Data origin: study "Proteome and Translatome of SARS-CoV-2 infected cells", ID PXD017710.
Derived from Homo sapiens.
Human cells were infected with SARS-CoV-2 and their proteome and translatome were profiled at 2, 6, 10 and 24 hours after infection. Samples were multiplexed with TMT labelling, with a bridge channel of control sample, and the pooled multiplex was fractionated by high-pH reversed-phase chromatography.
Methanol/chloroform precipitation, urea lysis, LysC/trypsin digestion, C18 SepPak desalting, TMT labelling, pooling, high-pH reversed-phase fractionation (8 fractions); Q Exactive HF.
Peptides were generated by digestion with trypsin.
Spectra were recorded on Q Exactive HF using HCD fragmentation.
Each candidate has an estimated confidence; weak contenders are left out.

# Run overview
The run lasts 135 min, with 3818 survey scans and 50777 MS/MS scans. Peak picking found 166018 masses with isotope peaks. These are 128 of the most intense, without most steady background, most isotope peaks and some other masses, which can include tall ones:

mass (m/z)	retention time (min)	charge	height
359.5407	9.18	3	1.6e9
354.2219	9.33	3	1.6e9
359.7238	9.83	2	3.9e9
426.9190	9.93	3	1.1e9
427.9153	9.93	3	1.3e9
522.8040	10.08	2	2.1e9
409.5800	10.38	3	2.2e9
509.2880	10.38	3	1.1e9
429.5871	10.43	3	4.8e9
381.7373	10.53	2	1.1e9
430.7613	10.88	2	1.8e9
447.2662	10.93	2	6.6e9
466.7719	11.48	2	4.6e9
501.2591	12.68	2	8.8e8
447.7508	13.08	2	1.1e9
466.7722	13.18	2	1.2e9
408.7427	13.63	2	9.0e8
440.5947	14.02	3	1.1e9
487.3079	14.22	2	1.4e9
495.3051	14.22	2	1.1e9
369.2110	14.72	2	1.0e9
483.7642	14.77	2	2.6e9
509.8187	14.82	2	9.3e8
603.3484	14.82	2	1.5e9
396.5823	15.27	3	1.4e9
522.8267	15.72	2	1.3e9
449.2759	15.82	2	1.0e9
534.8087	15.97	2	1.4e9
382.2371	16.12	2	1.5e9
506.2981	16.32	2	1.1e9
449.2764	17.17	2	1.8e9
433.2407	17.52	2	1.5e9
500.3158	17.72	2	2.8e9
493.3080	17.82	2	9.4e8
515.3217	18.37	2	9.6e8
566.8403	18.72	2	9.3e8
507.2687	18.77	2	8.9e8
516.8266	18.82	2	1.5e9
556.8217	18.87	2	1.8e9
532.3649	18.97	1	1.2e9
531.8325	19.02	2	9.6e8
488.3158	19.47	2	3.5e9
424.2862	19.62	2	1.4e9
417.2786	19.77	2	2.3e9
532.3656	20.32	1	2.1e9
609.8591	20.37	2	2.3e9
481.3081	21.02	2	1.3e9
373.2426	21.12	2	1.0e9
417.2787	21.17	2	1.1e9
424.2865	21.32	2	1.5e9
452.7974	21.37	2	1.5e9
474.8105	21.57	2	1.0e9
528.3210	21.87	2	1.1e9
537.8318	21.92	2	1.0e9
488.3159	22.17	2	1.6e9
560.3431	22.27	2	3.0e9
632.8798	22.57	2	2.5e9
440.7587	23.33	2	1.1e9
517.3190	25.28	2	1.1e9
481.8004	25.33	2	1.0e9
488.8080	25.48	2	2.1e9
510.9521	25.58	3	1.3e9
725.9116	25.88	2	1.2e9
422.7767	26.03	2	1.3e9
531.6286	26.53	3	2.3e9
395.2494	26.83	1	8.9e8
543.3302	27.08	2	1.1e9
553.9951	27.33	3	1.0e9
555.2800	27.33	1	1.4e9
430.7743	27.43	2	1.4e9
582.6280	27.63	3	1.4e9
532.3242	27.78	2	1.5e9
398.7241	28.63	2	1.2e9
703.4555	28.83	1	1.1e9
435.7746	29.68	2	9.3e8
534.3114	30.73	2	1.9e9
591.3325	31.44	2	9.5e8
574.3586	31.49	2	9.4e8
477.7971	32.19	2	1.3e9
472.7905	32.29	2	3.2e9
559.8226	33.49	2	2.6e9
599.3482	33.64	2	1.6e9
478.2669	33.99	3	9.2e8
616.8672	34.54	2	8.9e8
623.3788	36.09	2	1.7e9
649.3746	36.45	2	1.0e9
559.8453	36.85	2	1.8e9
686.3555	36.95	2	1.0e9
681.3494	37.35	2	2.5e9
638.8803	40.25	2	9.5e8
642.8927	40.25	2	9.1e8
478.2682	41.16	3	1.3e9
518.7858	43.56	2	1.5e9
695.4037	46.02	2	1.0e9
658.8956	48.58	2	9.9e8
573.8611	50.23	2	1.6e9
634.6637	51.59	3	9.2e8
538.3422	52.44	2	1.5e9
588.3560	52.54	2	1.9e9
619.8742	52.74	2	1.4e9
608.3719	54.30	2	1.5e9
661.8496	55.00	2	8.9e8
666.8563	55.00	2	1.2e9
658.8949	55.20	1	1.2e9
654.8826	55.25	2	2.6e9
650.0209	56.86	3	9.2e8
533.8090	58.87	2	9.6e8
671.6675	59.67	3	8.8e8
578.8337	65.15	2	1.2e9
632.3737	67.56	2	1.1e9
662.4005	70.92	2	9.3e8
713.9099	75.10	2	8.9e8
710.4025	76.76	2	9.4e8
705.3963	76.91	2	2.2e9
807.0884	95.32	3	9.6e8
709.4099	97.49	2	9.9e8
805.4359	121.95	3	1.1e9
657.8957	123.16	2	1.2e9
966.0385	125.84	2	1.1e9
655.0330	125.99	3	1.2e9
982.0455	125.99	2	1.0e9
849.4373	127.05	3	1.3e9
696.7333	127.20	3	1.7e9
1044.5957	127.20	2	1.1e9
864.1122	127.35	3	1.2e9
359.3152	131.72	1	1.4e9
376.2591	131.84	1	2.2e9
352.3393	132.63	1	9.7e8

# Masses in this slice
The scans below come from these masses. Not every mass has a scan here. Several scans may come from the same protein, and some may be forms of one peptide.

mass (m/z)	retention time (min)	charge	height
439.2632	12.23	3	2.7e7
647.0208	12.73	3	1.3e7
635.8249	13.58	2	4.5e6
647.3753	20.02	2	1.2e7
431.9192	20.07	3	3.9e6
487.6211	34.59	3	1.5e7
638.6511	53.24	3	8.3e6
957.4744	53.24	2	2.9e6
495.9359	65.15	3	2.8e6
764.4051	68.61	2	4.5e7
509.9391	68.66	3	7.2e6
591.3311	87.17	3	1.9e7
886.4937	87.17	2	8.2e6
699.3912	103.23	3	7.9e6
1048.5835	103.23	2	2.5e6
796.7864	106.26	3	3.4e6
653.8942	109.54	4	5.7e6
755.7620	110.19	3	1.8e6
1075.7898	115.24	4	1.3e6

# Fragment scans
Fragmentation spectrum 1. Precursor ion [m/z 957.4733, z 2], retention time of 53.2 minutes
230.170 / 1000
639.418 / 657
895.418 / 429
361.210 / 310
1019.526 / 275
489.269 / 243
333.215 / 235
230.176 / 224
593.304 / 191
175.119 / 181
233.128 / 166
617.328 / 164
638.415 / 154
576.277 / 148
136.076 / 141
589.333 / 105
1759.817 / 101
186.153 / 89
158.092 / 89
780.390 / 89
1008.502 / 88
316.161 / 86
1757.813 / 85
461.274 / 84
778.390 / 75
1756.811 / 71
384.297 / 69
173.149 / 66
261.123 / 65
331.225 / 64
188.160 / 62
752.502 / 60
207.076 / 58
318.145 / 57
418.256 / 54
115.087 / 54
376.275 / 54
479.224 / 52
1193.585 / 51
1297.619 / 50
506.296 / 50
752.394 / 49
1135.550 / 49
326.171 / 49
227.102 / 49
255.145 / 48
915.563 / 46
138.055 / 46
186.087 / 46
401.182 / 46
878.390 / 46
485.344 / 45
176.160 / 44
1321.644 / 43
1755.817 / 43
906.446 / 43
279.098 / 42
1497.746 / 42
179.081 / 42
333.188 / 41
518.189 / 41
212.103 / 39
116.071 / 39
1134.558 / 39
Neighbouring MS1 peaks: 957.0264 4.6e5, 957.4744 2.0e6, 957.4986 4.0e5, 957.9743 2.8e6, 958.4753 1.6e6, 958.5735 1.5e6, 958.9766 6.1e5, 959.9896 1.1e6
Peptide: (+229.16)-MQQYDLQGQPYGTR 0.99
Source protein: BOS complex subunit NCLN (NCLN, Q969V3)
Fragment assignments:
230.170 / 1000 = intact tag
639.418 / 657 = ?
895.418 / 429 = b5
361.210 / 310 = b1
1019.526 / 275 = y9
489.269 / 243 = b2
333.215 / 235 = a1
230.176 / 224 = ?
593.304 / 191 = y5
175.119 / 181 = y1
233.128 / 166 = PY-28 internal
617.328 / 164 = b3
638.415 / 154 = ?
576.277 / 148 = y5-17
136.076 / 141 = imm Y
589.333 / 105 = a3
1759.817 / 101 = ?
186.153 / 89 = ?
158.092 / 89 = y1-17
780.390 / 89 = b4
1008.502 / 88 = b6
316.161 / 86 = y3-17
1757.813 / 85 = ?
461.274 / 84 = a2
778.390 / 75 = y7
1756.811 / 71 = ?
384.297 / 69 = ?
173.149 / 66 = ?
261.123 / 65 = PY internal
331.225 / 64 = ?
188.160 / 62 = ?
752.502 / 60 = ?
207.076 / 58 = ?
318.145 / 57 = PYG internal
418.256 / 54 = ?
115.087 / 54 = ?
376.275 / 54 = ?
479.224 / 52 = y4-17
1193.585 / 51 = b8
1297.619 / 50 = y11
506.296 / 50 = ?
752.394 / 49 = a4
1135.550 / 49 = ?
326.171 / 49 = ?
227.102 / 49 = ?
255.145 / 48 = ?
915.563 / 46 = ?
138.055 / 46 = ?
186.087 / 46 = QG internal
401.182 / 46 = ?
878.390 / 46 = b5-17
485.344 / 45 = ?
176.160 / 44 = ?
1321.644 / 43 = b9
1755.817 / 43 = ?
906.446 / 43 = y8
279.098 / 42 = YD internal
1497.746 / 42 = ?
179.081 / 42 = ?
333.188 / 41 = y3
518.189 / 41 = ?
212.103 / 39 = ?
116.071 / 39 = ?
1134.558 / 39 = y10

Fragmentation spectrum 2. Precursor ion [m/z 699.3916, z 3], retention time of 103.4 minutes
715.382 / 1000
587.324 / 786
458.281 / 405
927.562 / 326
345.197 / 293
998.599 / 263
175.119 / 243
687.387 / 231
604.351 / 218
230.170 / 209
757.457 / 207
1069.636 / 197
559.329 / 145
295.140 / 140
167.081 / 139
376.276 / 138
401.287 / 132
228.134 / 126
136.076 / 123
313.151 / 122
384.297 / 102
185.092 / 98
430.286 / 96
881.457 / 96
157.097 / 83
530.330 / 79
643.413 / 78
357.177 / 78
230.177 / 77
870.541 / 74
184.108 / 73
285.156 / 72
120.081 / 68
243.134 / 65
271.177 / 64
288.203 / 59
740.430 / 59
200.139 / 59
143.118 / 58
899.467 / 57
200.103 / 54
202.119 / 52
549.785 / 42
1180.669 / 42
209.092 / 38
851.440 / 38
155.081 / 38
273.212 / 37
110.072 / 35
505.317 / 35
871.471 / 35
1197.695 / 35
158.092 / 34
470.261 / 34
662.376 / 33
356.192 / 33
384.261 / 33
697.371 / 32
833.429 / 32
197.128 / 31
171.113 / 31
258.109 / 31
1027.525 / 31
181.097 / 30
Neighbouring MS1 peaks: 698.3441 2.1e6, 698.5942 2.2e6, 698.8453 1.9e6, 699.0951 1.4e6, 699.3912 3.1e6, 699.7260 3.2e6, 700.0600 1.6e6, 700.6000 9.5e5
Peptide: (+229.16)-DLEQPSQAAGINLEIIR 0.99
Source protein: Inverted formin-2 (INF2, Q27J81)
Fragment assignments:
715.382 / 1000 = b4
587.324 / 786 = b3
458.281 / 405 = b2
927.562 / 326 = y8
345.197 / 293 = b1
998.599 / 263 = y9
175.119 / 243 = y1
687.387 / 231 = a4
604.351 / 218 = ?
230.170 / 209 = intact tag
757.457 / 207 = y6
1069.636 / 197 = y10
559.329 / 145 = a3
295.140 / 140 = QPS-18 internal
167.081 / 139 = PS-18 internal
376.276 / 138 = ?
401.287 / 132 = y3
228.134 / 126 = IN internal
136.076 / 123 = ?
313.151 / 122 = QPS internal
384.297 / 102 = ?
185.092 / 98 = PS internal
430.286 / 96 = a2
881.457 / 96 = b6-18
157.097 / 83 = PS-28 internal
530.330 / 79 = y4
643.413 / 78 = y5
357.177 / 78 = NLE internal
230.177 / 77 = ?
870.541 / 74 = y7
184.108 / 73 = ?
285.156 / 72 = GIN internal
120.081 / 68 = ?
243.134 / 65 = LE internal
271.177 / 64 = y2-17
288.203 / 59 = y2
740.430 / 59 = y6-17
200.139 / 59 = IN-28 internal
143.118 / 58 = GI-28 internal
899.467 / 57 = b6
200.103 / 54 = QA internal
202.119 / 52 = ?
549.785 / 42 = ?
1180.669 / 42 = y11-17
209.092 / 38 = ?
851.440 / 38 = ?
155.081 / 38 = ?
273.212 / 37 = ?
110.072 / 35 = ?
505.317 / 35 = ?
871.471 / 35 = a6
1197.695 / 35 = y11
158.092 / 34 = y1-17
470.261 / 34 = INLE internal
662.376 / 33 = ?
356.192 / 33 = AGIN internal
384.261 / 33 = y3-17
697.371 / 32 = b4-18
833.429 / 32 = ?
197.128 / 31 = ?
171.113 / 31 = GI internal
258.109 / 31 = EQ internal
1027.525 / 31 = b7
181.097 / 30 = ?

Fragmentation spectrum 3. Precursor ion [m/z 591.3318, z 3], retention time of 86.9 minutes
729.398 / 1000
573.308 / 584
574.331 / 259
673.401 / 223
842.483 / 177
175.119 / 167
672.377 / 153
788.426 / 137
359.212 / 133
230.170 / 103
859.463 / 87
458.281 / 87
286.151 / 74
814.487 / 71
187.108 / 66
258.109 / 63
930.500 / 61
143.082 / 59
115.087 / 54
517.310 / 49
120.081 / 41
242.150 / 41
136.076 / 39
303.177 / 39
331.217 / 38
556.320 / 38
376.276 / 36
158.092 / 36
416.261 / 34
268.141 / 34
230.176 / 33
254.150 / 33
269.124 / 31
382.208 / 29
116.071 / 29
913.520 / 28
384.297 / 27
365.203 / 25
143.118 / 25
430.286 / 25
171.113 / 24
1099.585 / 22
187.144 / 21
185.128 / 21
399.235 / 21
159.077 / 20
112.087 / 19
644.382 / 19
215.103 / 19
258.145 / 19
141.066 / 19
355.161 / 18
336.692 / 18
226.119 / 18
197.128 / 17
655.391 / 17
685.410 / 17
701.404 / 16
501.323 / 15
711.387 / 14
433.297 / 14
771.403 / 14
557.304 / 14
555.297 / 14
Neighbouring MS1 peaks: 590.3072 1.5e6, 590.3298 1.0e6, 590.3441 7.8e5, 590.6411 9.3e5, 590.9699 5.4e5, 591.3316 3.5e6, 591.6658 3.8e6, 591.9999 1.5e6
Peptide: (+229.16)-EVDVGLAADVGTLQR 0.99
Source protein: Delta(3,5)-Delta(2,4)-dienoyl-CoA isomerase, mitochondrial (ECH1, Q13011)
Fragment assignments:
729.398 / 1000 = b5
573.308 / 584 = b3
574.331 / 259 = y5
673.401 / 223 = y6
842.483 / 177 = b6
175.119 / 167 = y1
672.377 / 153 = b4
788.426 / 137 = y7
359.212 / 133 = b1
230.170 / 103 = intact tag
859.463 / 87 = y8
458.281 / 87 = b2
286.151 / 74 = y2-17
814.487 / 71 = a6
187.108 / 66 = VD-28 internal
258.109 / 63 = AAD internal
930.500 / 61 = y9
143.082 / 59 = AA internal
115.087 / 54 = AA-28 internal
517.310 / 49 = y4
120.081 / 41 = ?
242.150 / 41 = LQ internal
136.076 / 39 = ?
303.177 / 39 = y2
331.217 / 38 = a1
556.320 / 38 = y5-18
376.276 / 36 = ?
158.092 / 36 = y1-17
416.261 / 34 = y3
268.141 / 34 = ?
230.176 / 33 = ?
254.150 / 33 = ?
269.124 / 31 = ?
382.208 / 29 = ?
116.071 / 29 = ?
913.520 / 28 = b7
384.297 / 27 = ?
365.203 / 25 = ?
143.118 / 25 = GL-28 internal
430.286 / 25 = a2
171.113 / 24 = GL internal
1099.585 / 22 = b9
187.144 / 21 = ?
185.128 / 21 = LA internal
399.235 / 21 = y3-17
159.077 / 20 = GT internal
112.087 / 19 = imm R-17
644.382 / 19 = a4
215.103 / 19 = VD internal
258.145 / 19 = VGT internal
141.066 / 19 = GT-18 internal
355.161 / 18 = ?
336.692 / 18 = ?
226.119 / 18 = ?
197.128 / 17 = ?
655.391 / 17 = y6-18
685.410 / 17 = ?
701.404 / 16 = a5
501.323 / 15 = ?
711.387 / 14 = b5-18
433.297 / 14 = ?
771.403 / 14 = y7-17
557.304 / 14 = y5-17
555.297 / 14 = b3-18

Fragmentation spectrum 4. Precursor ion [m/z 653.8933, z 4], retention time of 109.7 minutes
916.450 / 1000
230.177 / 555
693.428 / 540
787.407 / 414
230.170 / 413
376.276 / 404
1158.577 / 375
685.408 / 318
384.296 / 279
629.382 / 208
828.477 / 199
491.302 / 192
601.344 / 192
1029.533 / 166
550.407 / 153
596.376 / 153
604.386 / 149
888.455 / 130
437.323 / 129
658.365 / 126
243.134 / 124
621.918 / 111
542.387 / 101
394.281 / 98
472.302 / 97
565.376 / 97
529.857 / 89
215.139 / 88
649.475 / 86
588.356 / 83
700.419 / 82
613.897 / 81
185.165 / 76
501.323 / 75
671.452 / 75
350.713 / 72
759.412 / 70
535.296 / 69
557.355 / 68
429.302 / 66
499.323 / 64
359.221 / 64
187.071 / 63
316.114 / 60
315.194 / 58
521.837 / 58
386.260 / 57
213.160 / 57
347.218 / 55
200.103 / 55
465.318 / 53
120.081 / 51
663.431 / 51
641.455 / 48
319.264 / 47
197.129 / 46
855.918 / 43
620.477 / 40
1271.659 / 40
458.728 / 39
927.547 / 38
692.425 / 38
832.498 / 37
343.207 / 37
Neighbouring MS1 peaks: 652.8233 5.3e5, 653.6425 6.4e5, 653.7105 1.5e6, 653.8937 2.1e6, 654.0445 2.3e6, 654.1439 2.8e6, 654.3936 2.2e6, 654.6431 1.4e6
Peptide: unknown

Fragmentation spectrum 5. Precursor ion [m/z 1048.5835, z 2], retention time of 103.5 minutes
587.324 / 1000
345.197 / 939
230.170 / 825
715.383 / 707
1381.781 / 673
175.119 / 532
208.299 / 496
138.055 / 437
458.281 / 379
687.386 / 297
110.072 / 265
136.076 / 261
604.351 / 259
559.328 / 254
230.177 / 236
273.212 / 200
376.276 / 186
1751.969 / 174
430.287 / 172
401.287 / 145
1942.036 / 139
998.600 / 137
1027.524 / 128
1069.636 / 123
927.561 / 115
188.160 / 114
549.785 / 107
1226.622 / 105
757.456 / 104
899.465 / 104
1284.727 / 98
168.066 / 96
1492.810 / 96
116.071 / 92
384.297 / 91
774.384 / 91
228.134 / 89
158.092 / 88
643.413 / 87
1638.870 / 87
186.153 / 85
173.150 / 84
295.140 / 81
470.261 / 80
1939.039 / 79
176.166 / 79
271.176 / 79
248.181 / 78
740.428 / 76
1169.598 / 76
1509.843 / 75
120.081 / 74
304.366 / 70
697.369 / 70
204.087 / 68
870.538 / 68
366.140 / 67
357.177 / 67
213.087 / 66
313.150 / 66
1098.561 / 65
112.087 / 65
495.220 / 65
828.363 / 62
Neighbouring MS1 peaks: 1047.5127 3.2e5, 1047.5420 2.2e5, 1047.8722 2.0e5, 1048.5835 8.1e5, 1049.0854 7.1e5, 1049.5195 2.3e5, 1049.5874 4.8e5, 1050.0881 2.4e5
The same neutral mass as scan 2, in a different charge state and at about the same time. Shared peaks include scan 2's y1, y3, y5, y6, y7, y8, y9 and y10.
Peptide: (+229.16)-DLEQPSQAAGINLEIIR 0.99
Source protein: Inverted formin-2 (INF2, Q27J81)
Fragment assignments:
587.324 / 1000 = b3
345.197 / 939 = b1
230.170 / 825 = intact tag
715.383 / 707 = b4
1381.781 / 673 = y13
175.119 / 532 = y1
208.299 / 496 = ?
138.055 / 437 = ?
458.281 / 379 = b2
687.386 / 297 = a4
110.072 / 265 = ?
136.076 / 261 = ?
604.351 / 259 = ?
559.328 / 254 = a3
230.177 / 236 = ?
273.212 / 200 = ?
376.276 / 186 = ?
1751.969 / 174 = y16
430.287 / 172 = a2
401.287 / 145 = y3
1942.036 / 139 = ?
998.600 / 137 = y9
1027.524 / 128 = b7
1069.636 / 123 = y10
927.561 / 115 = y8
188.160 / 114 = ?
549.785 / 107 = ?
1226.622 / 105 = b10
757.456 / 104 = y6
899.465 / 104 = b6
1284.727 / 98 = y12
168.066 / 96 = ?
1492.810 / 96 = y14-17
116.071 / 92 = ?
384.297 / 91 = ?
774.384 / 91 = ?
228.134 / 89 = IN internal
158.092 / 88 = y1-17
643.413 / 87 = y5
1638.870 / 87 = y15
186.153 / 85 = ?
173.150 / 84 = ?
295.140 / 81 = QPS-18 internal
470.261 / 80 = INLE internal
1939.039 / 79 = ?
176.166 / 79 = ?
271.176 / 79 = y2-17
248.181 / 78 = ?
740.428 / 76 = y6-17
1169.598 / 76 = b9
1509.843 / 75 = y14
120.081 / 74 = ?
304.366 / 70 = ?
697.369 / 70 = b4-18
204.087 / 68 = ?
870.538 / 68 = y7
366.140 / 67 = ?
357.177 / 67 = NLE internal
213.087 / 66 = ?
313.150 / 66 = QPS internal
1098.561 / 65 = b8
112.087 / 65 = imm R-17
495.220 / 65 = ?
828.363 / 62 = ?

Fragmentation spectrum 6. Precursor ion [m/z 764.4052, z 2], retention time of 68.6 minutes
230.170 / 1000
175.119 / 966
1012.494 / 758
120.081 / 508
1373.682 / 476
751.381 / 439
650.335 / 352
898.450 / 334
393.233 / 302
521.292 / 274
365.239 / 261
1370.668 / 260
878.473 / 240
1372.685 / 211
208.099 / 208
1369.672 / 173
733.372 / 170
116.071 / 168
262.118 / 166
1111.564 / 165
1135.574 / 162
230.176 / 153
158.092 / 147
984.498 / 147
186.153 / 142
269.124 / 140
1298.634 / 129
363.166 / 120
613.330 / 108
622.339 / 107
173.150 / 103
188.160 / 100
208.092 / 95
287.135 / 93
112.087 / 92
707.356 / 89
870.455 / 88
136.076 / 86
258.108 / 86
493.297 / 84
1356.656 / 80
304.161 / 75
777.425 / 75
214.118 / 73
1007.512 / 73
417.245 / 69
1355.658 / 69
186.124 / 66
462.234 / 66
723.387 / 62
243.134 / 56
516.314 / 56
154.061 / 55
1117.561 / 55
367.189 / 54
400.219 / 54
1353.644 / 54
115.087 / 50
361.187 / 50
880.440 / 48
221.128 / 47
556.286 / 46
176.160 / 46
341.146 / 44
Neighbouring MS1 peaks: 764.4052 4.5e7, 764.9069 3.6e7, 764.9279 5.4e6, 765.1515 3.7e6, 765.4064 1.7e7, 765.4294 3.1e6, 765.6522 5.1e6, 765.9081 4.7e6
Peptide: (+229.16)-YQETFNVIER 0.99
Source protein: Delta(3,5)-Delta(2,4)-dienoyl-CoA isomerase, mitochondrial (ECH1, Q13011)
Fragment assignments:
230.170 / 1000 = intact tag
175.119 / 966 = y1
1012.494 / 758 = b6
120.081 / 508 = imm F
1373.682 / 476 = ?
751.381 / 439 = b4
650.335 / 352 = b3
898.450 / 334 = b5
393.233 / 302 = b1
521.292 / 274 = b2
365.239 / 261 = a1
1370.668 / 260 = ?
878.473 / 240 = y7
1372.685 / 211 = ?
208.099 / 208 = ?
1369.672 / 173 = ?
733.372 / 170 = b4-18
116.071 / 168 = ?
262.118 / 166 = FN internal
1111.564 / 165 = b7
1135.574 / 162 = y9
230.176 / 153 = ?
158.092 / 147 = y1-17
984.498 / 147 = a6
186.153 / 142 = ?
269.124 / 140 = ?
1298.634 / 129 = ?
363.166 / 120 = TFN internal
613.330 / 108 = y5-17
622.339 / 107 = a3
173.150 / 103 = ?
188.160 / 100 = ?
208.092 / 95 = ?
287.135 / 93 = y2-17
112.087 / 92 = imm R-17
707.356 / 89 = ?
870.455 / 88 = a5
136.076 / 86 = imm Y
258.108 / 86 = QE internal
493.297 / 84 = a2
1356.656 / 80 = ?
304.161 / 75 = y2
777.425 / 75 = y6
214.118 / 73 = NV internal
1007.512 / 73 = y8
417.245 / 69 = y3
1355.658 / 69 = ?
186.124 / 66 = NV-28 internal
462.234 / 66 = TFNV internal
723.387 / 62 = a4
243.134 / 56 = IE internal
516.314 / 56 = y4
154.061 / 55 = ?
1117.561 / 55 = y9-18
367.189 / 54 = ?
400.219 / 54 = y3-17
1353.644 / 54 = ?
115.087 / 50 = ?
361.187 / 50 = FNV internal
880.440 / 48 = b5-18
221.128 / 47 = ?
556.286 / 46 = ?
176.160 / 46 = ?
341.146 / 44 = ?

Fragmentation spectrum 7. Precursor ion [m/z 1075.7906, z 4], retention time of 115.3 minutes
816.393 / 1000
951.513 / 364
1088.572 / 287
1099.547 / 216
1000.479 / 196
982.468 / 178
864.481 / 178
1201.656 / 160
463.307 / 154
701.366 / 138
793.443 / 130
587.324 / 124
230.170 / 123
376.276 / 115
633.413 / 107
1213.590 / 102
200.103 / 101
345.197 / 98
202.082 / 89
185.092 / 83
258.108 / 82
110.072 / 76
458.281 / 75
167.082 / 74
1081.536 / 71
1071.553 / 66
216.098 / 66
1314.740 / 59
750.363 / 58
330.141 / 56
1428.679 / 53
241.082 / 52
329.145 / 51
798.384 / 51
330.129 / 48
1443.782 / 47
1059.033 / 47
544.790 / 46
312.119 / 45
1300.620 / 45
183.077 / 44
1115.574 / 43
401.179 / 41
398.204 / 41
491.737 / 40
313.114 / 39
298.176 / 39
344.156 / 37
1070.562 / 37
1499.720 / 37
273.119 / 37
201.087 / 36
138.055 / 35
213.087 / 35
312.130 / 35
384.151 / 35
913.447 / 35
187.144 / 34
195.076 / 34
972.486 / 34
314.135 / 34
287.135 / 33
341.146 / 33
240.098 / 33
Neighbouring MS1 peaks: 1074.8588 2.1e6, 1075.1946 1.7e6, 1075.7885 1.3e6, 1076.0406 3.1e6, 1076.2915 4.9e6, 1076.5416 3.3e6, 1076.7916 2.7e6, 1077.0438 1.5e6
Peptide: (+229.16)-DLENDPSVNSQAQETTIIASNAEEAEILHSAC(+57.02)GLSK(+229.16) 0.99
Source protein: Torsin-1A-interacting protein 2 (TOR1AIP2, Q8NFQ8)
Fragment assignments:
816.393 / 1000 = b5
951.513 / 364 = y7
1088.572 / 287 = y8
1099.547 / 216 = b8
1000.479 / 196 = b7
982.468 / 178 = b7-18
864.481 / 178 = y6
1201.656 / 160 = y9
463.307 / 154 = y2
701.366 / 138 = b4
793.443 / 130 = y5
587.324 / 124 = b3
230.170 / 123 = intact tag
376.276 / 115 = y1
633.413 / 107 = y4
1213.590 / 102 = b9
200.103 / 101 = QA internal
345.197 / 98 = b1
202.082 / 89 = NS internal
185.092 / 83 = PS internal
258.108 / 82 = QE internal
110.072 / 76 = imm H
458.281 / 75 = b2
167.082 / 74 = PS-18 internal
1081.536 / 71 = b8-18
1071.553 / 66 = y8-17
216.098 / 66 = SQ internal
1314.740 / 59 = y10
750.363 / 58 = ?
330.141 / 56 = NSQ internal
1428.679 / 53 = b11
241.082 / 52 = ?
329.145 / 51 = AQE internal
798.384 / 51 = b5-18
330.129 / 48 = AEE internal
1443.782 / 47 = y11
1059.033 / 47 = ?
544.790 / 46 = y8(2+)
312.119 / 45 = AEE-18 internal
1300.620 / 45 = b10
183.077 / 44 = AE-18 internal
1115.574 / 43 = ?
401.179 / 41 = NSQA internal
398.204 / 41 = PSVN internal
491.737 / 40 = ?
313.114 / 39 = ?
298.176 / 39 = ?
344.156 / 37 = ASNA internal
1070.562 / 37 = y8-18
1499.720 / 37 = b12
273.119 / 37 = ASN internal
201.087 / 36 = AE internal
138.055 / 35 = ?
213.087 / 35 = DP internal
312.130 / 35 = NSQ-18 internal
384.151 / 35 = ?
913.447 / 35 = b6
187.144 / 34 = ?
195.076 / 34 = ?
972.486 / 34 = a7
314.135 / 34 = ?
287.135 / 33 = SQA internal
341.146 / 33 = ?
240.098 / 33 = QE-18 internal

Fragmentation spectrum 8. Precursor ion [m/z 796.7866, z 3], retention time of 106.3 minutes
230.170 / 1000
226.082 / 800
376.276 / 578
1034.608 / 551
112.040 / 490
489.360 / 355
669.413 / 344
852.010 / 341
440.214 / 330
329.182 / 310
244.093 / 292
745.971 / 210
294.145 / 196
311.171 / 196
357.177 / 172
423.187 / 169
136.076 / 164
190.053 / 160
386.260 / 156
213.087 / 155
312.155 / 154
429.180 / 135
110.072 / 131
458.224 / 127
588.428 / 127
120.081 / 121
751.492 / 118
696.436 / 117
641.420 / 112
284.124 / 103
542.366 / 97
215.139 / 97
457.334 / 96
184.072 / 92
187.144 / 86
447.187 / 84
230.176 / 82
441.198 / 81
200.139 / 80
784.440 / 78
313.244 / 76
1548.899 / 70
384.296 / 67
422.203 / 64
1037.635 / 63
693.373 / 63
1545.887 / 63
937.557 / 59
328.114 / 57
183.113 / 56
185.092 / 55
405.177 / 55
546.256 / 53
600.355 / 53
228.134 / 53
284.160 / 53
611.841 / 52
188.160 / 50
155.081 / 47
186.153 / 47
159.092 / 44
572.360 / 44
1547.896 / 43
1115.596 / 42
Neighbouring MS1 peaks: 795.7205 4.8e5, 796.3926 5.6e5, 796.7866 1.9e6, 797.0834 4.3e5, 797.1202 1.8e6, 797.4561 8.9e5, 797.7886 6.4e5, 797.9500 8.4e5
Peptide: (+42.01)-SNITIDPDVK(+229.16)PGEYVIK(+229.16) 0.99
Source protein: Protein furry homolog-like (FRYL, O94915)
Fragment assignments:
230.170 / 1000 = intact tag
226.082 / 800 = b2-18
376.276 / 578 = y1
1034.608 / 551 = y7
112.040 / 490 = ?
489.360 / 355 = y2
669.413 / 344 = PDVK(+229.16) internal
852.010 / 341 = y11(2+)
440.214 / 330 = b4-18
329.182 / 310 = a3
244.093 / 292 = b2
745.971 / 210 = y9(2+)
294.145 / 196 = ?
311.171 / 196 = ?
357.177 / 172 = b3
423.187 / 169 = ?
136.076 / 164 = imm Y
190.053 / 160 = ?
386.260 / 156 = ?
213.087 / 155 = DP internal
312.155 / 154 = PDV internal
429.180 / 135 = ?
110.072 / 131 = ?
458.224 / 127 = b4
588.428 / 127 = y3
120.081 / 121 = ?
751.492 / 118 = y4
696.436 / 117 = y8(2+)
641.420 / 112 = ?
284.124 / 103 = PGE internal
542.366 / 97 = ?
215.139 / 97 = IT internal
457.334 / 96 = VK(+229.16) internal
184.072 / 92 = ?
187.144 / 86 = IT-28 internal
447.187 / 84 = PGEY internal
230.176 / 82 = ?
441.198 / 81 = b4-17
200.139 / 80 = NI-28 internal
784.440 / 78 = ?
313.244 / 76 = ?
1548.899 / 70 = ?
384.296 / 67 = ?
422.203 / 64 = ?
1037.635 / 63 = ?
693.373 / 63 = ?
1545.887 / 63 = ?
937.557 / 59 = y6
328.114 / 57 = DPD internal
183.113 / 56 = ?
185.092 / 55 = DP-28 internal
405.177 / 55 = ?
546.256 / 53 = PGEYV internal
600.355 / 53 = ?
228.134 / 53 = NI internal
284.160 / 53 = ?
611.841 / 52 = ?
188.160 / 50 = ?
155.081 / 47 = PG internal
186.153 / 47 = ?
159.092 / 44 = ?
572.360 / 44 = DVK(+229.16) internal
1547.896 / 43 = ?
1115.596 / 42 = ?

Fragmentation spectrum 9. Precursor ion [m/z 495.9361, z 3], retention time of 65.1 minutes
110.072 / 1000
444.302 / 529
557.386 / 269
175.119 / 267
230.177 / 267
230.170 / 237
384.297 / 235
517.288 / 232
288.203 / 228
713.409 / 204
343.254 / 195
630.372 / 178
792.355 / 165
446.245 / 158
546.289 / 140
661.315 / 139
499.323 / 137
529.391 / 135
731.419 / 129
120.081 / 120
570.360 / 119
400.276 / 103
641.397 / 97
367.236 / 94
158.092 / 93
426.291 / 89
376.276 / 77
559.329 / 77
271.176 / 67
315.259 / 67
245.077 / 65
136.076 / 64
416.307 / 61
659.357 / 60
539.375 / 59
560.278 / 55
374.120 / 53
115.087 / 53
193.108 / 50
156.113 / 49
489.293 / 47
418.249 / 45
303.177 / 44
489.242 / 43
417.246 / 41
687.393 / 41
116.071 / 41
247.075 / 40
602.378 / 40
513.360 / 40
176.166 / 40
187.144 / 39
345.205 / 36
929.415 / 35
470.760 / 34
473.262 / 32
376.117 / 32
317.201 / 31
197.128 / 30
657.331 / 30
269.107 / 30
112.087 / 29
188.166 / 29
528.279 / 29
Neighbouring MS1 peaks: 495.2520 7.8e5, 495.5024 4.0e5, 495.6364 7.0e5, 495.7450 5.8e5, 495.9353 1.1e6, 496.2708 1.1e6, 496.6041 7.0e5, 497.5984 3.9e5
Peptide: (+229.16)-LTIHMDEELR 0.99
Source protein: Protein furry homolog-like (FRYL, O94915)
Fragment assignments:
110.072 / 1000 = imm H
444.302 / 529 = b2
557.386 / 269 = b3
175.119 / 267 = y1
230.177 / 267 = ?
230.170 / 237 = intact tag
384.297 / 235 = ?
517.288 / 232 = ?
288.203 / 228 = y2
713.409 / 204 = ?
343.254 / 195 = b1
630.372 / 178 = ?
792.355 / 165 = y6
446.245 / 158 = ?
546.289 / 140 = y4
661.315 / 139 = y5
499.323 / 137 = ?
529.391 / 135 = a3
731.419 / 129 = ?
120.081 / 120 = ?
570.360 / 119 = ?
400.276 / 103 = ?
641.397 / 97 = ?
367.236 / 94 = ?
158.092 / 93 = y1-17
426.291 / 89 = b2-18
376.276 / 77 = ?
559.329 / 77 = ?
271.176 / 67 = y2-17
315.259 / 67 = a1
245.077 / 65 = DE internal
136.076 / 64 = ?
416.307 / 61 = a2
659.357 / 60 = ?
539.375 / 59 = b3-18
560.278 / 55 = ?
374.120 / 53 = DEE internal
115.087 / 53 = ?
193.108 / 50 = ?
156.113 / 49 = ?
489.293 / 47 = ?
418.249 / 45 = ?
303.177 / 44 = ?
489.242 / 43 = ?
417.246 / 41 = y3
687.393 / 41 = ?
116.071 / 41 = ?
247.075 / 40 = MD internal
602.378 / 40 = ?
513.360 / 40 = ?
176.166 / 40 = ?
187.144 / 39 = ?
345.205 / 36 = ?
929.415 / 35 = y7
470.760 / 34 = b6(2+)
473.262 / 32 = ?
376.117 / 32 = MDE internal
317.201 / 31 = ?
197.128 / 30 = ?
657.331 / 30 = ?
269.107 / 30 = HM internal
112.087 / 29 = imm R-17
188.166 / 29 = ?
528.279 / 29 = y4-18

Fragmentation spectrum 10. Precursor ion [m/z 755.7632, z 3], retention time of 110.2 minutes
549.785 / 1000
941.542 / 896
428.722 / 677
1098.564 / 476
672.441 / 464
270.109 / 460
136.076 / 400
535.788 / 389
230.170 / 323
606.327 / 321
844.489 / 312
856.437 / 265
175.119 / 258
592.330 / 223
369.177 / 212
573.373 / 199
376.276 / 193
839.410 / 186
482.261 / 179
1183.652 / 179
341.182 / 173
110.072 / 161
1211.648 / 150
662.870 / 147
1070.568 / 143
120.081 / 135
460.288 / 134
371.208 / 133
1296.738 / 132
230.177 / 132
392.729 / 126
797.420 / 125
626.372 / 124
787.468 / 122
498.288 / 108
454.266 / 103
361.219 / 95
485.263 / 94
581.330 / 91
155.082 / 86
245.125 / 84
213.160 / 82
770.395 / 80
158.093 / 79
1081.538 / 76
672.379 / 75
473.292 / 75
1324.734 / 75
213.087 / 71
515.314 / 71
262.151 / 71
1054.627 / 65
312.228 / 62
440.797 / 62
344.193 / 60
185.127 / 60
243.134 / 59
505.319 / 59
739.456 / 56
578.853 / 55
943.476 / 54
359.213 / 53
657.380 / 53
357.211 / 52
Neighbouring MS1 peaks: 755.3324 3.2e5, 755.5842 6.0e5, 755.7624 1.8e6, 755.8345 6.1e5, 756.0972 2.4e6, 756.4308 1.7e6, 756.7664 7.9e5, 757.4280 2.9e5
Peptide: (+229.16)-ERPEDLELLPGDVLVVSR 0.99
Source protein: Phosphatidylinositol 3-kinase regulatory subunit beta (PIK3R2, O00459)
Fragment assignments:
549.785 / 1000 = b7(2+)
941.542 / 896 = y9
428.722 / 677 = b5(2+)
1098.564 / 476 = b7
672.441 / 464 = y6
270.109 / 460 = PGD internal
136.076 / 400 = ?
535.788 / 389 = ?
230.170 / 323 = intact tag
606.327 / 321 = b8(2+)
844.489 / 312 = y8
856.437 / 265 = b5
175.119 / 258 = y1
592.330 / 223 = ?
369.177 / 212 = PGDV internal
573.373 / 199 = y5
376.276 / 193 = ?
839.410 / 186 = b5-17
482.261 / 179 = PGDVL internal
1183.652 / 179 = a8
341.182 / 173 = ?
110.072 / 161 = ?
1211.648 / 150 = b8
662.870 / 147 = b9(2+)
1070.568 / 143 = a7
120.081 / 135 = ?
460.288 / 134 = y4
371.208 / 133 = b4(2+)
1296.738 / 132 = a9
230.177 / 132 = ?
392.729 / 126 = ?
797.420 / 125 = b12(2+)
626.372 / 124 = ?
787.468 / 122 = y7
498.288 / 108 = b2-17
454.266 / 103 = ?
361.219 / 95 = y3
485.263 / 94 = b6(2+)
581.330 / 91 = PGDVLV internal
155.082 / 86 = PG internal
245.125 / 84 = y2-17
213.160 / 82 = VL internal
770.395 / 80 = ?
158.093 / 79 = y1-17
1081.538 / 76 = b7-17
672.379 / 75 = ?
473.292 / 75 = ?
1324.734 / 75 = b9
213.087 / 71 = ?
515.314 / 71 = b2
262.151 / 71 = y2
1054.627 / 65 = y10
312.228 / 62 = VLV internal
440.797 / 62 = ?
344.193 / 60 = y3-17
185.127 / 60 = ?
243.134 / 59 = LE internal
505.319 / 59 = ?
739.456 / 56 = ?
578.853 / 55 = ?
943.476 / 54 = ?
359.213 / 53 = b1
657.380 / 53 = ?
357.211 / 52 = ?

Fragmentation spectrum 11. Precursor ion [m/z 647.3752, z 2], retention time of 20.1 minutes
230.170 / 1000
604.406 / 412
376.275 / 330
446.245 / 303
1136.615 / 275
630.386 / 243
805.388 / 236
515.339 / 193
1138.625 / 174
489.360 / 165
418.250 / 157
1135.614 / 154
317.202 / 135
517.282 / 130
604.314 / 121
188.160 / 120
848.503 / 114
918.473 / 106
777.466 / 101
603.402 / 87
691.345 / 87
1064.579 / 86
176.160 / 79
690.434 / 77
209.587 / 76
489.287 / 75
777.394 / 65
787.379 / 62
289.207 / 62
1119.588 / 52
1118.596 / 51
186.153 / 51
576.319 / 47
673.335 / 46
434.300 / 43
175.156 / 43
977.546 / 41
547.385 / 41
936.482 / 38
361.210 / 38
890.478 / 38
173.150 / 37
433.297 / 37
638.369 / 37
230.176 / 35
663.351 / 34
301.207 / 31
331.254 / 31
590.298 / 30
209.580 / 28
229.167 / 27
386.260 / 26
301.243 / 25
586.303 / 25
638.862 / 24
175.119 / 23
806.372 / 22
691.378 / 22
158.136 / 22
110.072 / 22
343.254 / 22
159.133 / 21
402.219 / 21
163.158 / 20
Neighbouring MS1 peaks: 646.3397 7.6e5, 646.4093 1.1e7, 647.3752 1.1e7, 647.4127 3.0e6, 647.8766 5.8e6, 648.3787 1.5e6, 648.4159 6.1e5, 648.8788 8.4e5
Peptide: (+229.16)-SEASSNLK(+229.16) 0.99
Source protein: Inverted formin-2 (INF2, Q27J81)
Fragment assignments:
230.170 / 1000 = intact tag
604.406 / 412 = ?
376.275 / 330 = y1
446.245 / 303 = b2
1136.615 / 275 = ?
630.386 / 243 = ?
805.388 / 236 = b6
515.339 / 193 = ?
1138.625 / 174 = ?
489.360 / 165 = y2
418.250 / 157 = a2
1135.614 / 154 = ?
317.202 / 135 = b1
517.282 / 130 = b3
604.314 / 121 = b4
188.160 / 120 = ?
848.503 / 114 = y6
918.473 / 106 = b7
777.466 / 101 = y5
603.402 / 87 = y3
691.345 / 87 = b5
1064.579 / 86 = ?
176.160 / 79 = ?
690.434 / 77 = y4
209.587 / 76 = ?
489.287 / 75 = a3
777.394 / 65 = a6
787.379 / 62 = b6-18
289.207 / 62 = a1
1119.588 / 52 = ?
1118.596 / 51 = ?
186.153 / 51 = ?
576.319 / 47 = a4
673.335 / 46 = b5-18
434.300 / 43 = ?
175.156 / 43 = ?
977.546 / 41 = y7
547.385 / 41 = ?
936.482 / 38 = ?
361.210 / 38 = ?
890.478 / 38 = a7
173.150 / 37 = ?
433.297 / 37 = ?
638.369 / 37 = prec-18(2+)
230.176 / 35 = ?
663.351 / 34 = a5
301.207 / 31 = ?
331.254 / 31 = ?
590.298 / 30 = ?
209.580 / 28 = ?
229.167 / 27 = ?
386.260 / 26 = ?
301.243 / 25 = ?
586.303 / 25 = b4-18
638.862 / 24 = prec-17(2+)
175.119 / 23 = ?
806.372 / 22 = ?
691.378 / 22 = ?
158.136 / 22 = ?
110.072 / 22 = ?
343.254 / 22 = ?
159.133 / 21 = ?
402.219 / 21 = ?
163.158 / 20 = ?

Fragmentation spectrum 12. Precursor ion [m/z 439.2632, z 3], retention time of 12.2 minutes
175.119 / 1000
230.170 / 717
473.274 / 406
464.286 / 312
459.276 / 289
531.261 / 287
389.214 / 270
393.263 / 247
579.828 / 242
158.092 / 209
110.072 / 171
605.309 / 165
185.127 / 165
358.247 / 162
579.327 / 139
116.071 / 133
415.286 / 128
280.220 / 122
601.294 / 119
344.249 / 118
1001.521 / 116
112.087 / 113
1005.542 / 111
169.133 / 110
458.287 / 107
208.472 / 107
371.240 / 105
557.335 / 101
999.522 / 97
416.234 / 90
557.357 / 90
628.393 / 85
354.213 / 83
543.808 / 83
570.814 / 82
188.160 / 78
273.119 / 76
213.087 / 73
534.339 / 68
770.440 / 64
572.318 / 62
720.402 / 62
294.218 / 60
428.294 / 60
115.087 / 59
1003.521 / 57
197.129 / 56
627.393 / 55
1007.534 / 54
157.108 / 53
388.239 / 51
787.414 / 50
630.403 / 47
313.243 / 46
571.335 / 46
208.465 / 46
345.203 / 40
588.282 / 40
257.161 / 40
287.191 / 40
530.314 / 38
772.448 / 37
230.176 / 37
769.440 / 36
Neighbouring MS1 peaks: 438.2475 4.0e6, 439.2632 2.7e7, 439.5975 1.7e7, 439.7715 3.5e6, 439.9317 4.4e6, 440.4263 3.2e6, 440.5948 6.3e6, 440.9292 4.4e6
Peptide: (+229.16)-GEDGK(+229.16)PVR 0.99
Source protein: Inverted formin-2 (INF2, Q27J81)
Fragment assignments:
175.119 / 1000 = y1
230.170 / 717 = intact tag
473.274 / 406 = b5(2+)
464.286 / 312 = ?
459.276 / 289 = ?
531.261 / 287 = b3
389.214 / 270 = ?
393.263 / 247 = y5(2+)
579.828 / 242 = ?
158.092 / 209 = y1-17
110.072 / 171 = ?
605.309 / 165 = ?
185.127 / 165 = ?
358.247 / 162 = ?
579.327 / 139 = ?
116.071 / 133 = ?
415.286 / 128 = ?
280.220 / 122 = ?
601.294 / 119 = ?
344.249 / 118 = ?
1001.521 / 116 = ?
112.087 / 113 = imm R-17
1005.542 / 111 = ?
169.133 / 110 = ?
458.287 / 107 = ?
208.472 / 107 = ?
371.240 / 105 = y3
557.335 / 101 = ?
999.522 / 97 = ?
416.234 / 90 = b2
557.357 / 90 = ?
628.393 / 85 = ?
354.213 / 83 = y3-17
543.808 / 83 = ?
570.814 / 82 = ?
188.160 / 78 = ?
273.119 / 76 = ?
213.087 / 73 = ?
534.339 / 68 = ?
770.440 / 64 = ?
572.318 / 62 = ?
720.402 / 62 = ?
294.218 / 60 = ?
428.294 / 60 = ?
115.087 / 59 = ?
1003.521 / 57 = ?
197.129 / 56 = ?
627.393 / 55 = ?
1007.534 / 54 = ?
157.108 / 53 = y1-18
388.239 / 51 = a2
787.414 / 50 = ?
630.403 / 47 = ?
313.243 / 46 = ?
571.335 / 46 = b7(2+)
208.465 / 46 = ?
345.203 / 40 = ?
588.282 / 40 = b4
257.161 / 40 = y2-17
287.191 / 40 = b1
530.314 / 38 = DGK(+229.16) internal
772.448 / 37 = ?
230.176 / 37 = ?
769.440 / 36 = ?

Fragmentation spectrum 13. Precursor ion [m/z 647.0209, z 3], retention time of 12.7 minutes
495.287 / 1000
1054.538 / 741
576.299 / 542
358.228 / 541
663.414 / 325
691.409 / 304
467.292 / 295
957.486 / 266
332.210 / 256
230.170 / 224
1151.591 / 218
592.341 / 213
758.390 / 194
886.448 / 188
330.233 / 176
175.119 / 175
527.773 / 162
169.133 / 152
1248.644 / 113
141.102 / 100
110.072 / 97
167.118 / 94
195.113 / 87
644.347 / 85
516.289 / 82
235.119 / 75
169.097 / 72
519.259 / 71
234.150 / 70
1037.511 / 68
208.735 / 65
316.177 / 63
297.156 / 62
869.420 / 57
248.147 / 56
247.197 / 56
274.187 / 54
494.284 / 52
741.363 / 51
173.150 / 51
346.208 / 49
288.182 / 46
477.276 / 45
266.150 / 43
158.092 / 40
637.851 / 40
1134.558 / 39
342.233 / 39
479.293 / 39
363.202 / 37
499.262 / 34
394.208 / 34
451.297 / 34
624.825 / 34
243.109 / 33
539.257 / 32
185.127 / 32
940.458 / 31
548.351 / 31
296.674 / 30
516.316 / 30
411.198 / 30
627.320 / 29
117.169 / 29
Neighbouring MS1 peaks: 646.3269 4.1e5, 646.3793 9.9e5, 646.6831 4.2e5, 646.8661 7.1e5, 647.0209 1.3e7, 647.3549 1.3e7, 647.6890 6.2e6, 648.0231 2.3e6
Peptide: (+229.16)-QHPVPPPAQNQNQVR 0.99
Source protein: Zyxin (ZYX, Q15942)
Fragment assignments:
495.287 / 1000 = b2
1054.538 / 741 = y9
576.299 / 542 = y10(2+)
358.228 / 541 = b1
663.414 / 325 = a4
691.409 / 304 = b4
467.292 / 295 = a2
957.486 / 266 = y8
332.210 / 256 = ?
230.170 / 224 = intact tag
1151.591 / 218 = y10
592.341 / 213 = b3
758.390 / 194 = y6
886.448 / 188 = y7
330.233 / 176 = a1
175.119 / 175 = y1
527.773 / 162 = y9(2+)
169.133 / 152 = ?
1248.644 / 113 = y11
141.102 / 100 = PA-28 internal
110.072 / 97 = imm H
167.118 / 94 = PP-28 internal
195.113 / 87 = PP internal
644.347 / 85 = y5
516.289 / 82 = y4
235.119 / 75 = HP internal
169.097 / 72 = PA internal
519.259 / 71 = y9-17(2+)
234.150 / 70 = ?
1037.511 / 68 = y9-17
208.735 / 65 = ?
316.177 / 63 = ?
297.156 / 62 = PAQ internal
869.420 / 57 = y7-17
248.147 / 56 = b2(2+)
247.197 / 56 = ?
274.187 / 54 = y2
494.284 / 52 = ?
741.363 / 51 = y6-17
173.150 / 51 = ?
346.208 / 49 = b4(2+)
288.182 / 46 = ?
477.276 / 45 = b2-18
266.150 / 43 = PPA internal
158.092 / 40 = y1-17
637.851 / 40 = ?
1134.558 / 39 = y10-17
342.233 / 39 = ?
479.293 / 39 = ?
363.202 / 37 = PPPA internal
499.262 / 34 = y4-17
394.208 / 34 = PPAQ internal
451.297 / 34 = ?
624.825 / 34 = y11(2+)
243.109 / 33 = QN internal
539.257 / 32 = PAQNQ internal
185.127 / 32 = ?
940.458 / 31 = y8-17
548.351 / 31 = ?
296.674 / 30 = b3(2+)
516.316 / 30 = ?
411.198 / 30 = PAQN internal
627.320 / 29 = y5-17
117.169 / 29 = ?

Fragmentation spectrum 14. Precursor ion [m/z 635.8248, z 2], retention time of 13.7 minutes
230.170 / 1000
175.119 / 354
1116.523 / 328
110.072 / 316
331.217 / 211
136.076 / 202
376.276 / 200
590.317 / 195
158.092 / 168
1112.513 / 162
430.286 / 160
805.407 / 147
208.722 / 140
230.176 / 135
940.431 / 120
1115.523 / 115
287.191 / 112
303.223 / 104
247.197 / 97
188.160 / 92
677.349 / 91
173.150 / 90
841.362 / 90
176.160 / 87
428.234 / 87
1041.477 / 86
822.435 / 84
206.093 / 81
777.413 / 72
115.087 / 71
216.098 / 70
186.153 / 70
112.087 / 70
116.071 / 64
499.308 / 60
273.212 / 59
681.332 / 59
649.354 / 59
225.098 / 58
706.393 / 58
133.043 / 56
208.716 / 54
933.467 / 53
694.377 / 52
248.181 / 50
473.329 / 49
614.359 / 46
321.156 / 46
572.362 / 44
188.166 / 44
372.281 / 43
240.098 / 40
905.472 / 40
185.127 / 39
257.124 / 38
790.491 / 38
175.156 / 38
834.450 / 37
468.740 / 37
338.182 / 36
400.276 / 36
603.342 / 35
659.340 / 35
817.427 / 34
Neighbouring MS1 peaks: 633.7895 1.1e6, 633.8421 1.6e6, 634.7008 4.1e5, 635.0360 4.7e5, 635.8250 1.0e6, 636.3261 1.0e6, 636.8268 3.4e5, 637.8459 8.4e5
Peptide: (+229.16)-TVC(+57.02)SQQYR 0.99
Source protein: Inverted formin-2 (INF2, Q27J81)
Fragment assignments:
230.170 / 1000 = intact tag
175.119 / 354 = y1
1116.523 / 328 = ?
110.072 / 316 = ?
331.217 / 211 = b1
136.076 / 202 = imm Y
376.276 / 200 = ?
590.317 / 195 = b3
158.092 / 168 = y1-17
1112.513 / 162 = ?
430.286 / 160 = b2
805.407 / 147 = b5
208.722 / 140 = ?
230.176 / 135 = ?
940.431 / 120 = y7
1115.523 / 115 = ?
287.191 / 112 = ?
303.223 / 104 = a1
247.197 / 97 = ?
188.160 / 92 = ?
677.349 / 91 = b4
173.150 / 90 = ?
841.362 / 90 = y6
176.160 / 87 = ?
428.234 / 87 = ?
1041.477 / 86 = ?
822.435 / 84 = ?
206.093 / 81 = ?
777.413 / 72 = a5
115.087 / 71 = ?
216.098 / 70 = ?
186.153 / 70 = ?
112.087 / 70 = imm R-17
116.071 / 64 = ?
499.308 / 60 = ?
273.212 / 59 = ?
681.332 / 59 = y5
649.354 / 59 = a4
225.098 / 58 = ?
706.393 / 58 = ?
133.043 / 56 = imm C(cam)
208.716 / 54 = ?
933.467 / 53 = b6
694.377 / 52 = ?
248.181 / 50 = ?
473.329 / 49 = ?
614.359 / 46 = ?
321.156 / 46 = y2-17
572.362 / 44 = ?
188.166 / 44 = ?
372.281 / 43 = ?
240.098 / 40 = ?
905.472 / 40 = a6
185.127 / 39 = ?
257.124 / 38 = ?
790.491 / 38 = ?
175.156 / 38 = ?
834.450 / 37 = ?
468.740 / 37 = ?
338.182 / 36 = y2
400.276 / 36 = ?
603.342 / 35 = ?
659.340 / 35 = b4-18
817.427 / 34 = ?

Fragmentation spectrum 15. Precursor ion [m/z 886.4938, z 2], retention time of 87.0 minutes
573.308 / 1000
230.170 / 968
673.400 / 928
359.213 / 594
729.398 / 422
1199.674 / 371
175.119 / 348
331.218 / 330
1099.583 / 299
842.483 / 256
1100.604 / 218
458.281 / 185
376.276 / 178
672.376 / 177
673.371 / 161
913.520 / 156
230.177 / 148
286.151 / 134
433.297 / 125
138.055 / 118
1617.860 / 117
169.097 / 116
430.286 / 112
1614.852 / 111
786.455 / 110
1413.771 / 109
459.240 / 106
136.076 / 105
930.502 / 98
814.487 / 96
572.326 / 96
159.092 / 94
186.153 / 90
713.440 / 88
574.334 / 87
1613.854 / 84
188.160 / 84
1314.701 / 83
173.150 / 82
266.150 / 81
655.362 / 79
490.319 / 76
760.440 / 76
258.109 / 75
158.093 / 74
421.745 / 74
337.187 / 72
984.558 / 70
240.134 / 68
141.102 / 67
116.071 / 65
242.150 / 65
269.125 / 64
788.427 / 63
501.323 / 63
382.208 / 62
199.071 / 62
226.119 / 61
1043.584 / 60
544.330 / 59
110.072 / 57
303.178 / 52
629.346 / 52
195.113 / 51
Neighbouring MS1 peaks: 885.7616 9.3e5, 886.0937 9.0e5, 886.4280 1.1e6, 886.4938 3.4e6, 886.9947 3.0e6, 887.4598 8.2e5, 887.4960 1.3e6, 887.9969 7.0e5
Same neutral mass as scan 3, in a different charge state and at about the same time. The peaks in common include scan 3's b7, b9, y1, y2, y5, y6, y7 and y9.
Peptide: (+229.16)-EVDVGLAADVGTLQR 0.99
Source protein: Delta(3,5)-Delta(2,4)-dienoyl-CoA isomerase, mitochondrial (ECH1, Q13011)
Fragment assignments:
573.308 / 1000 = b3
230.170 / 968 = intact tag
673.400 / 928 = y6
359.213 / 594 = b1
729.398 / 422 = b5
1199.674 / 371 = y12
175.119 / 348 = y1
331.218 / 330 = a1
1099.583 / 299 = b9
842.483 / 256 = b6
1100.604 / 218 = y11
458.281 / 185 = b2
376.276 / 178 = ?
672.376 / 177 = b4
673.371 / 161 = ?
913.520 / 156 = b7
230.177 / 148 = ?
286.151 / 134 = y2-17
433.297 / 125 = ?
138.055 / 118 = ?
1617.860 / 117 = ?
169.097 / 116 = ?
430.286 / 112 = a2
1614.852 / 111 = ?
786.455 / 110 = ?
1413.771 / 109 = y14
459.240 / 106 = ?
136.076 / 105 = ?
930.502 / 98 = y9
814.487 / 96 = a6
572.326 / 96 = ?
159.092 / 94 = ?
186.153 / 90 = ?
713.440 / 88 = ?
574.334 / 87 = y5
1613.854 / 84 = ?
188.160 / 84 = ?
1314.701 / 83 = y13
173.150 / 82 = ?
266.150 / 81 = ?
655.362 / 79 = ?
490.319 / 76 = ?
760.440 / 76 = ?
258.109 / 75 = AAD internal
158.093 / 74 = y1-17
421.745 / 74 = ?
337.187 / 72 = ?
984.558 / 70 = b8
240.134 / 68 = ?
141.102 / 67 = ?
116.071 / 65 = ?
242.150 / 65 = LQ internal
269.125 / 64 = ?
788.427 / 63 = y7
501.323 / 63 = ?
382.208 / 62 = ?
199.071 / 62 = ?
226.119 / 61 = ?
1043.584 / 60 = y10
544.330 / 59 = ?
110.072 / 57 = ?
303.178 / 52 = y2
629.346 / 52 = ?
195.113 / 51 = ?

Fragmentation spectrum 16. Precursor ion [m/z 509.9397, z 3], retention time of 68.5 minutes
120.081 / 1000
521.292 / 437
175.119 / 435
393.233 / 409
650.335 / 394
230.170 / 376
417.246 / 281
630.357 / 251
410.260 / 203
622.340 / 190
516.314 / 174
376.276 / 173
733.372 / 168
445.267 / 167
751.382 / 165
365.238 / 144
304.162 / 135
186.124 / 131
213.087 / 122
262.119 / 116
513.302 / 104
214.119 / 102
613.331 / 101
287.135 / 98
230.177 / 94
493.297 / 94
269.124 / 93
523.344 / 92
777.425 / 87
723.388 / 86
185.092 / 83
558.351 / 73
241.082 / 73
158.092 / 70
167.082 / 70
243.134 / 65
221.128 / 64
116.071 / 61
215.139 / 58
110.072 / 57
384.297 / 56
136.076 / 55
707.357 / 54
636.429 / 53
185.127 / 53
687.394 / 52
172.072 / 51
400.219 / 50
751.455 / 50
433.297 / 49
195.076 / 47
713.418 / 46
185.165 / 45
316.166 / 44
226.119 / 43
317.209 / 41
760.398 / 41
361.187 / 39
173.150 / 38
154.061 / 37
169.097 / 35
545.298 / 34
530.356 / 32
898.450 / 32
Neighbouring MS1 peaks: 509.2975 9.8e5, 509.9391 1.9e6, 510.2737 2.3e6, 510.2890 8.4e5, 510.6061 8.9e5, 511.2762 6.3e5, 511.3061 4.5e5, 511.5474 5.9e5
Same neutral mass as scan 6, in a different charge state and at about the same time. The peaks in common include scan 6's b3, b4, b5, y1, y2, y3, y4 and y6.
Peptide: (+229.16)-YQETFNVIER 0.99
Source protein: Delta(3,5)-Delta(2,4)-dienoyl-CoA isomerase, mitochondrial (ECH1, Q13011)
Fragment assignments:
120.081 / 1000 = imm F
521.292 / 437 = b2
175.119 / 435 = y1
393.233 / 409 = b1
650.335 / 394 = b3
230.170 / 376 = intact tag
417.246 / 281 = y3
630.357 / 251 = y5
410.260 / 203 = ?
622.340 / 190 = a3
516.314 / 174 = y4
376.276 / 173 = ?
733.372 / 168 = b4-18
445.267 / 167 = ?
751.382 / 165 = b4
365.238 / 144 = a1
304.162 / 135 = y2
186.124 / 131 = NV-28 internal
213.087 / 122 = ?
262.119 / 116 = FN internal
513.302 / 104 = ?
214.119 / 102 = NV internal
613.331 / 101 = y5-17
287.135 / 98 = y2-17
230.177 / 94 = ?
493.297 / 94 = a2
269.124 / 93 = ?
523.344 / 92 = ?
777.425 / 87 = y6
723.388 / 86 = a4
185.092 / 83 = ?
558.351 / 73 = ?
241.082 / 73 = ?
158.092 / 70 = y1-17
167.082 / 70 = ?
243.134 / 65 = IE internal
221.128 / 64 = ?
116.071 / 61 = ?
215.139 / 58 = IE-28 internal
110.072 / 57 = ?
384.297 / 56 = ?
136.076 / 55 = imm Y
707.357 / 54 = ?
636.429 / 53 = ?
185.127 / 53 = ?
687.394 / 52 = ?
172.072 / 51 = ?
400.219 / 50 = y3-17
751.455 / 50 = ?
433.297 / 49 = ?
195.076 / 47 = ?
713.418 / 46 = ?
185.165 / 45 = ?
316.166 / 44 = ?
226.119 / 43 = ?
317.209 / 41 = ?
760.398 / 41 = y6-17
361.187 / 39 = FNV internal
173.150 / 38 = ?
154.061 / 37 = ?
169.097 / 35 = ?
545.298 / 34 = ?
530.356 / 32 = ?
898.450 / 32 = b5

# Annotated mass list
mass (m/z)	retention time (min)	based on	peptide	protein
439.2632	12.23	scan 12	(+229.16)-GEDGK(+229.16)PVR	INF2
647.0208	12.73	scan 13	(+229.16)-QHPVPPPAQNQNQVR	ZYX
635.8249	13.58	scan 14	(+229.16)-TVC(+57.02)SQQYR	INF2
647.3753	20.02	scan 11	(+229.16)-SEASSNLK(+229.16)	INF2
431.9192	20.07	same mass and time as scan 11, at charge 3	(+229.16)-SEASSNLK(+229.16)	INF2
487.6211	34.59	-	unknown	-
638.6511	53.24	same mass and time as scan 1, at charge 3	(+229.16)-MQQYDLQGQPYGTR	NCLN
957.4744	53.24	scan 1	(+229.16)-MQQYDLQGQPYGTR	NCLN
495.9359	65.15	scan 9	(+229.16)-LTIHMDEELR	FRYL
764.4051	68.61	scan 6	(+229.16)-YQETFNVIER	ECH1
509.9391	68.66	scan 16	(+229.16)-YQETFNVIER	ECH1
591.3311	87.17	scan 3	(+229.16)-EVDVGLAADVGTLQR	ECH1
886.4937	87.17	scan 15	(+229.16)-EVDVGLAADVGTLQR	ECH1
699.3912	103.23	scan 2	(+229.16)-DLEQPSQAAGINLEIIR	INF2
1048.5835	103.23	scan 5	(+229.16)-DLEQPSQAAGINLEIIR	INF2
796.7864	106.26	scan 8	(+42.01)-SNITIDPDVK(+229.16)PGEYVIK(+229.16)	FRYL
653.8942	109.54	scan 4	unknown	-
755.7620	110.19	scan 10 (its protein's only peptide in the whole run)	(+229.16)-ERPEDLELLPGDVLVVSR	PIK3R2 (rests on one peptide)
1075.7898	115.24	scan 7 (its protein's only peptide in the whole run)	(+229.16)-DLENDPSVNSQAQETTIIASNAEEAEILHSAC(+57.02)GLSK(+229.16)	TOR1AIP2 (rests on one peptide)

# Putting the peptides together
- Scans 2, 5, 11, 12 and 14: 4 peptides of Inverted formin-2 (INF2, Q27J81). These scans cover residues 170-177, 821-845 and 954-961 of its 1249 residues.
- Scans 3, 6, 15 and 16: 2 peptides of Delta(3,5)-Delta(2,4)-dienoyl-CoA isomerase, mitochondrial (ECH1, Q13011). These scans cover residues 149-158 and 197-211 of its 328 residues.
- Scans 8 and 9: 2 peptides of Protein furry homolog-like (FRYL, O94915). These scans cover residues 2-18 and 584-593 of its 3013 residues.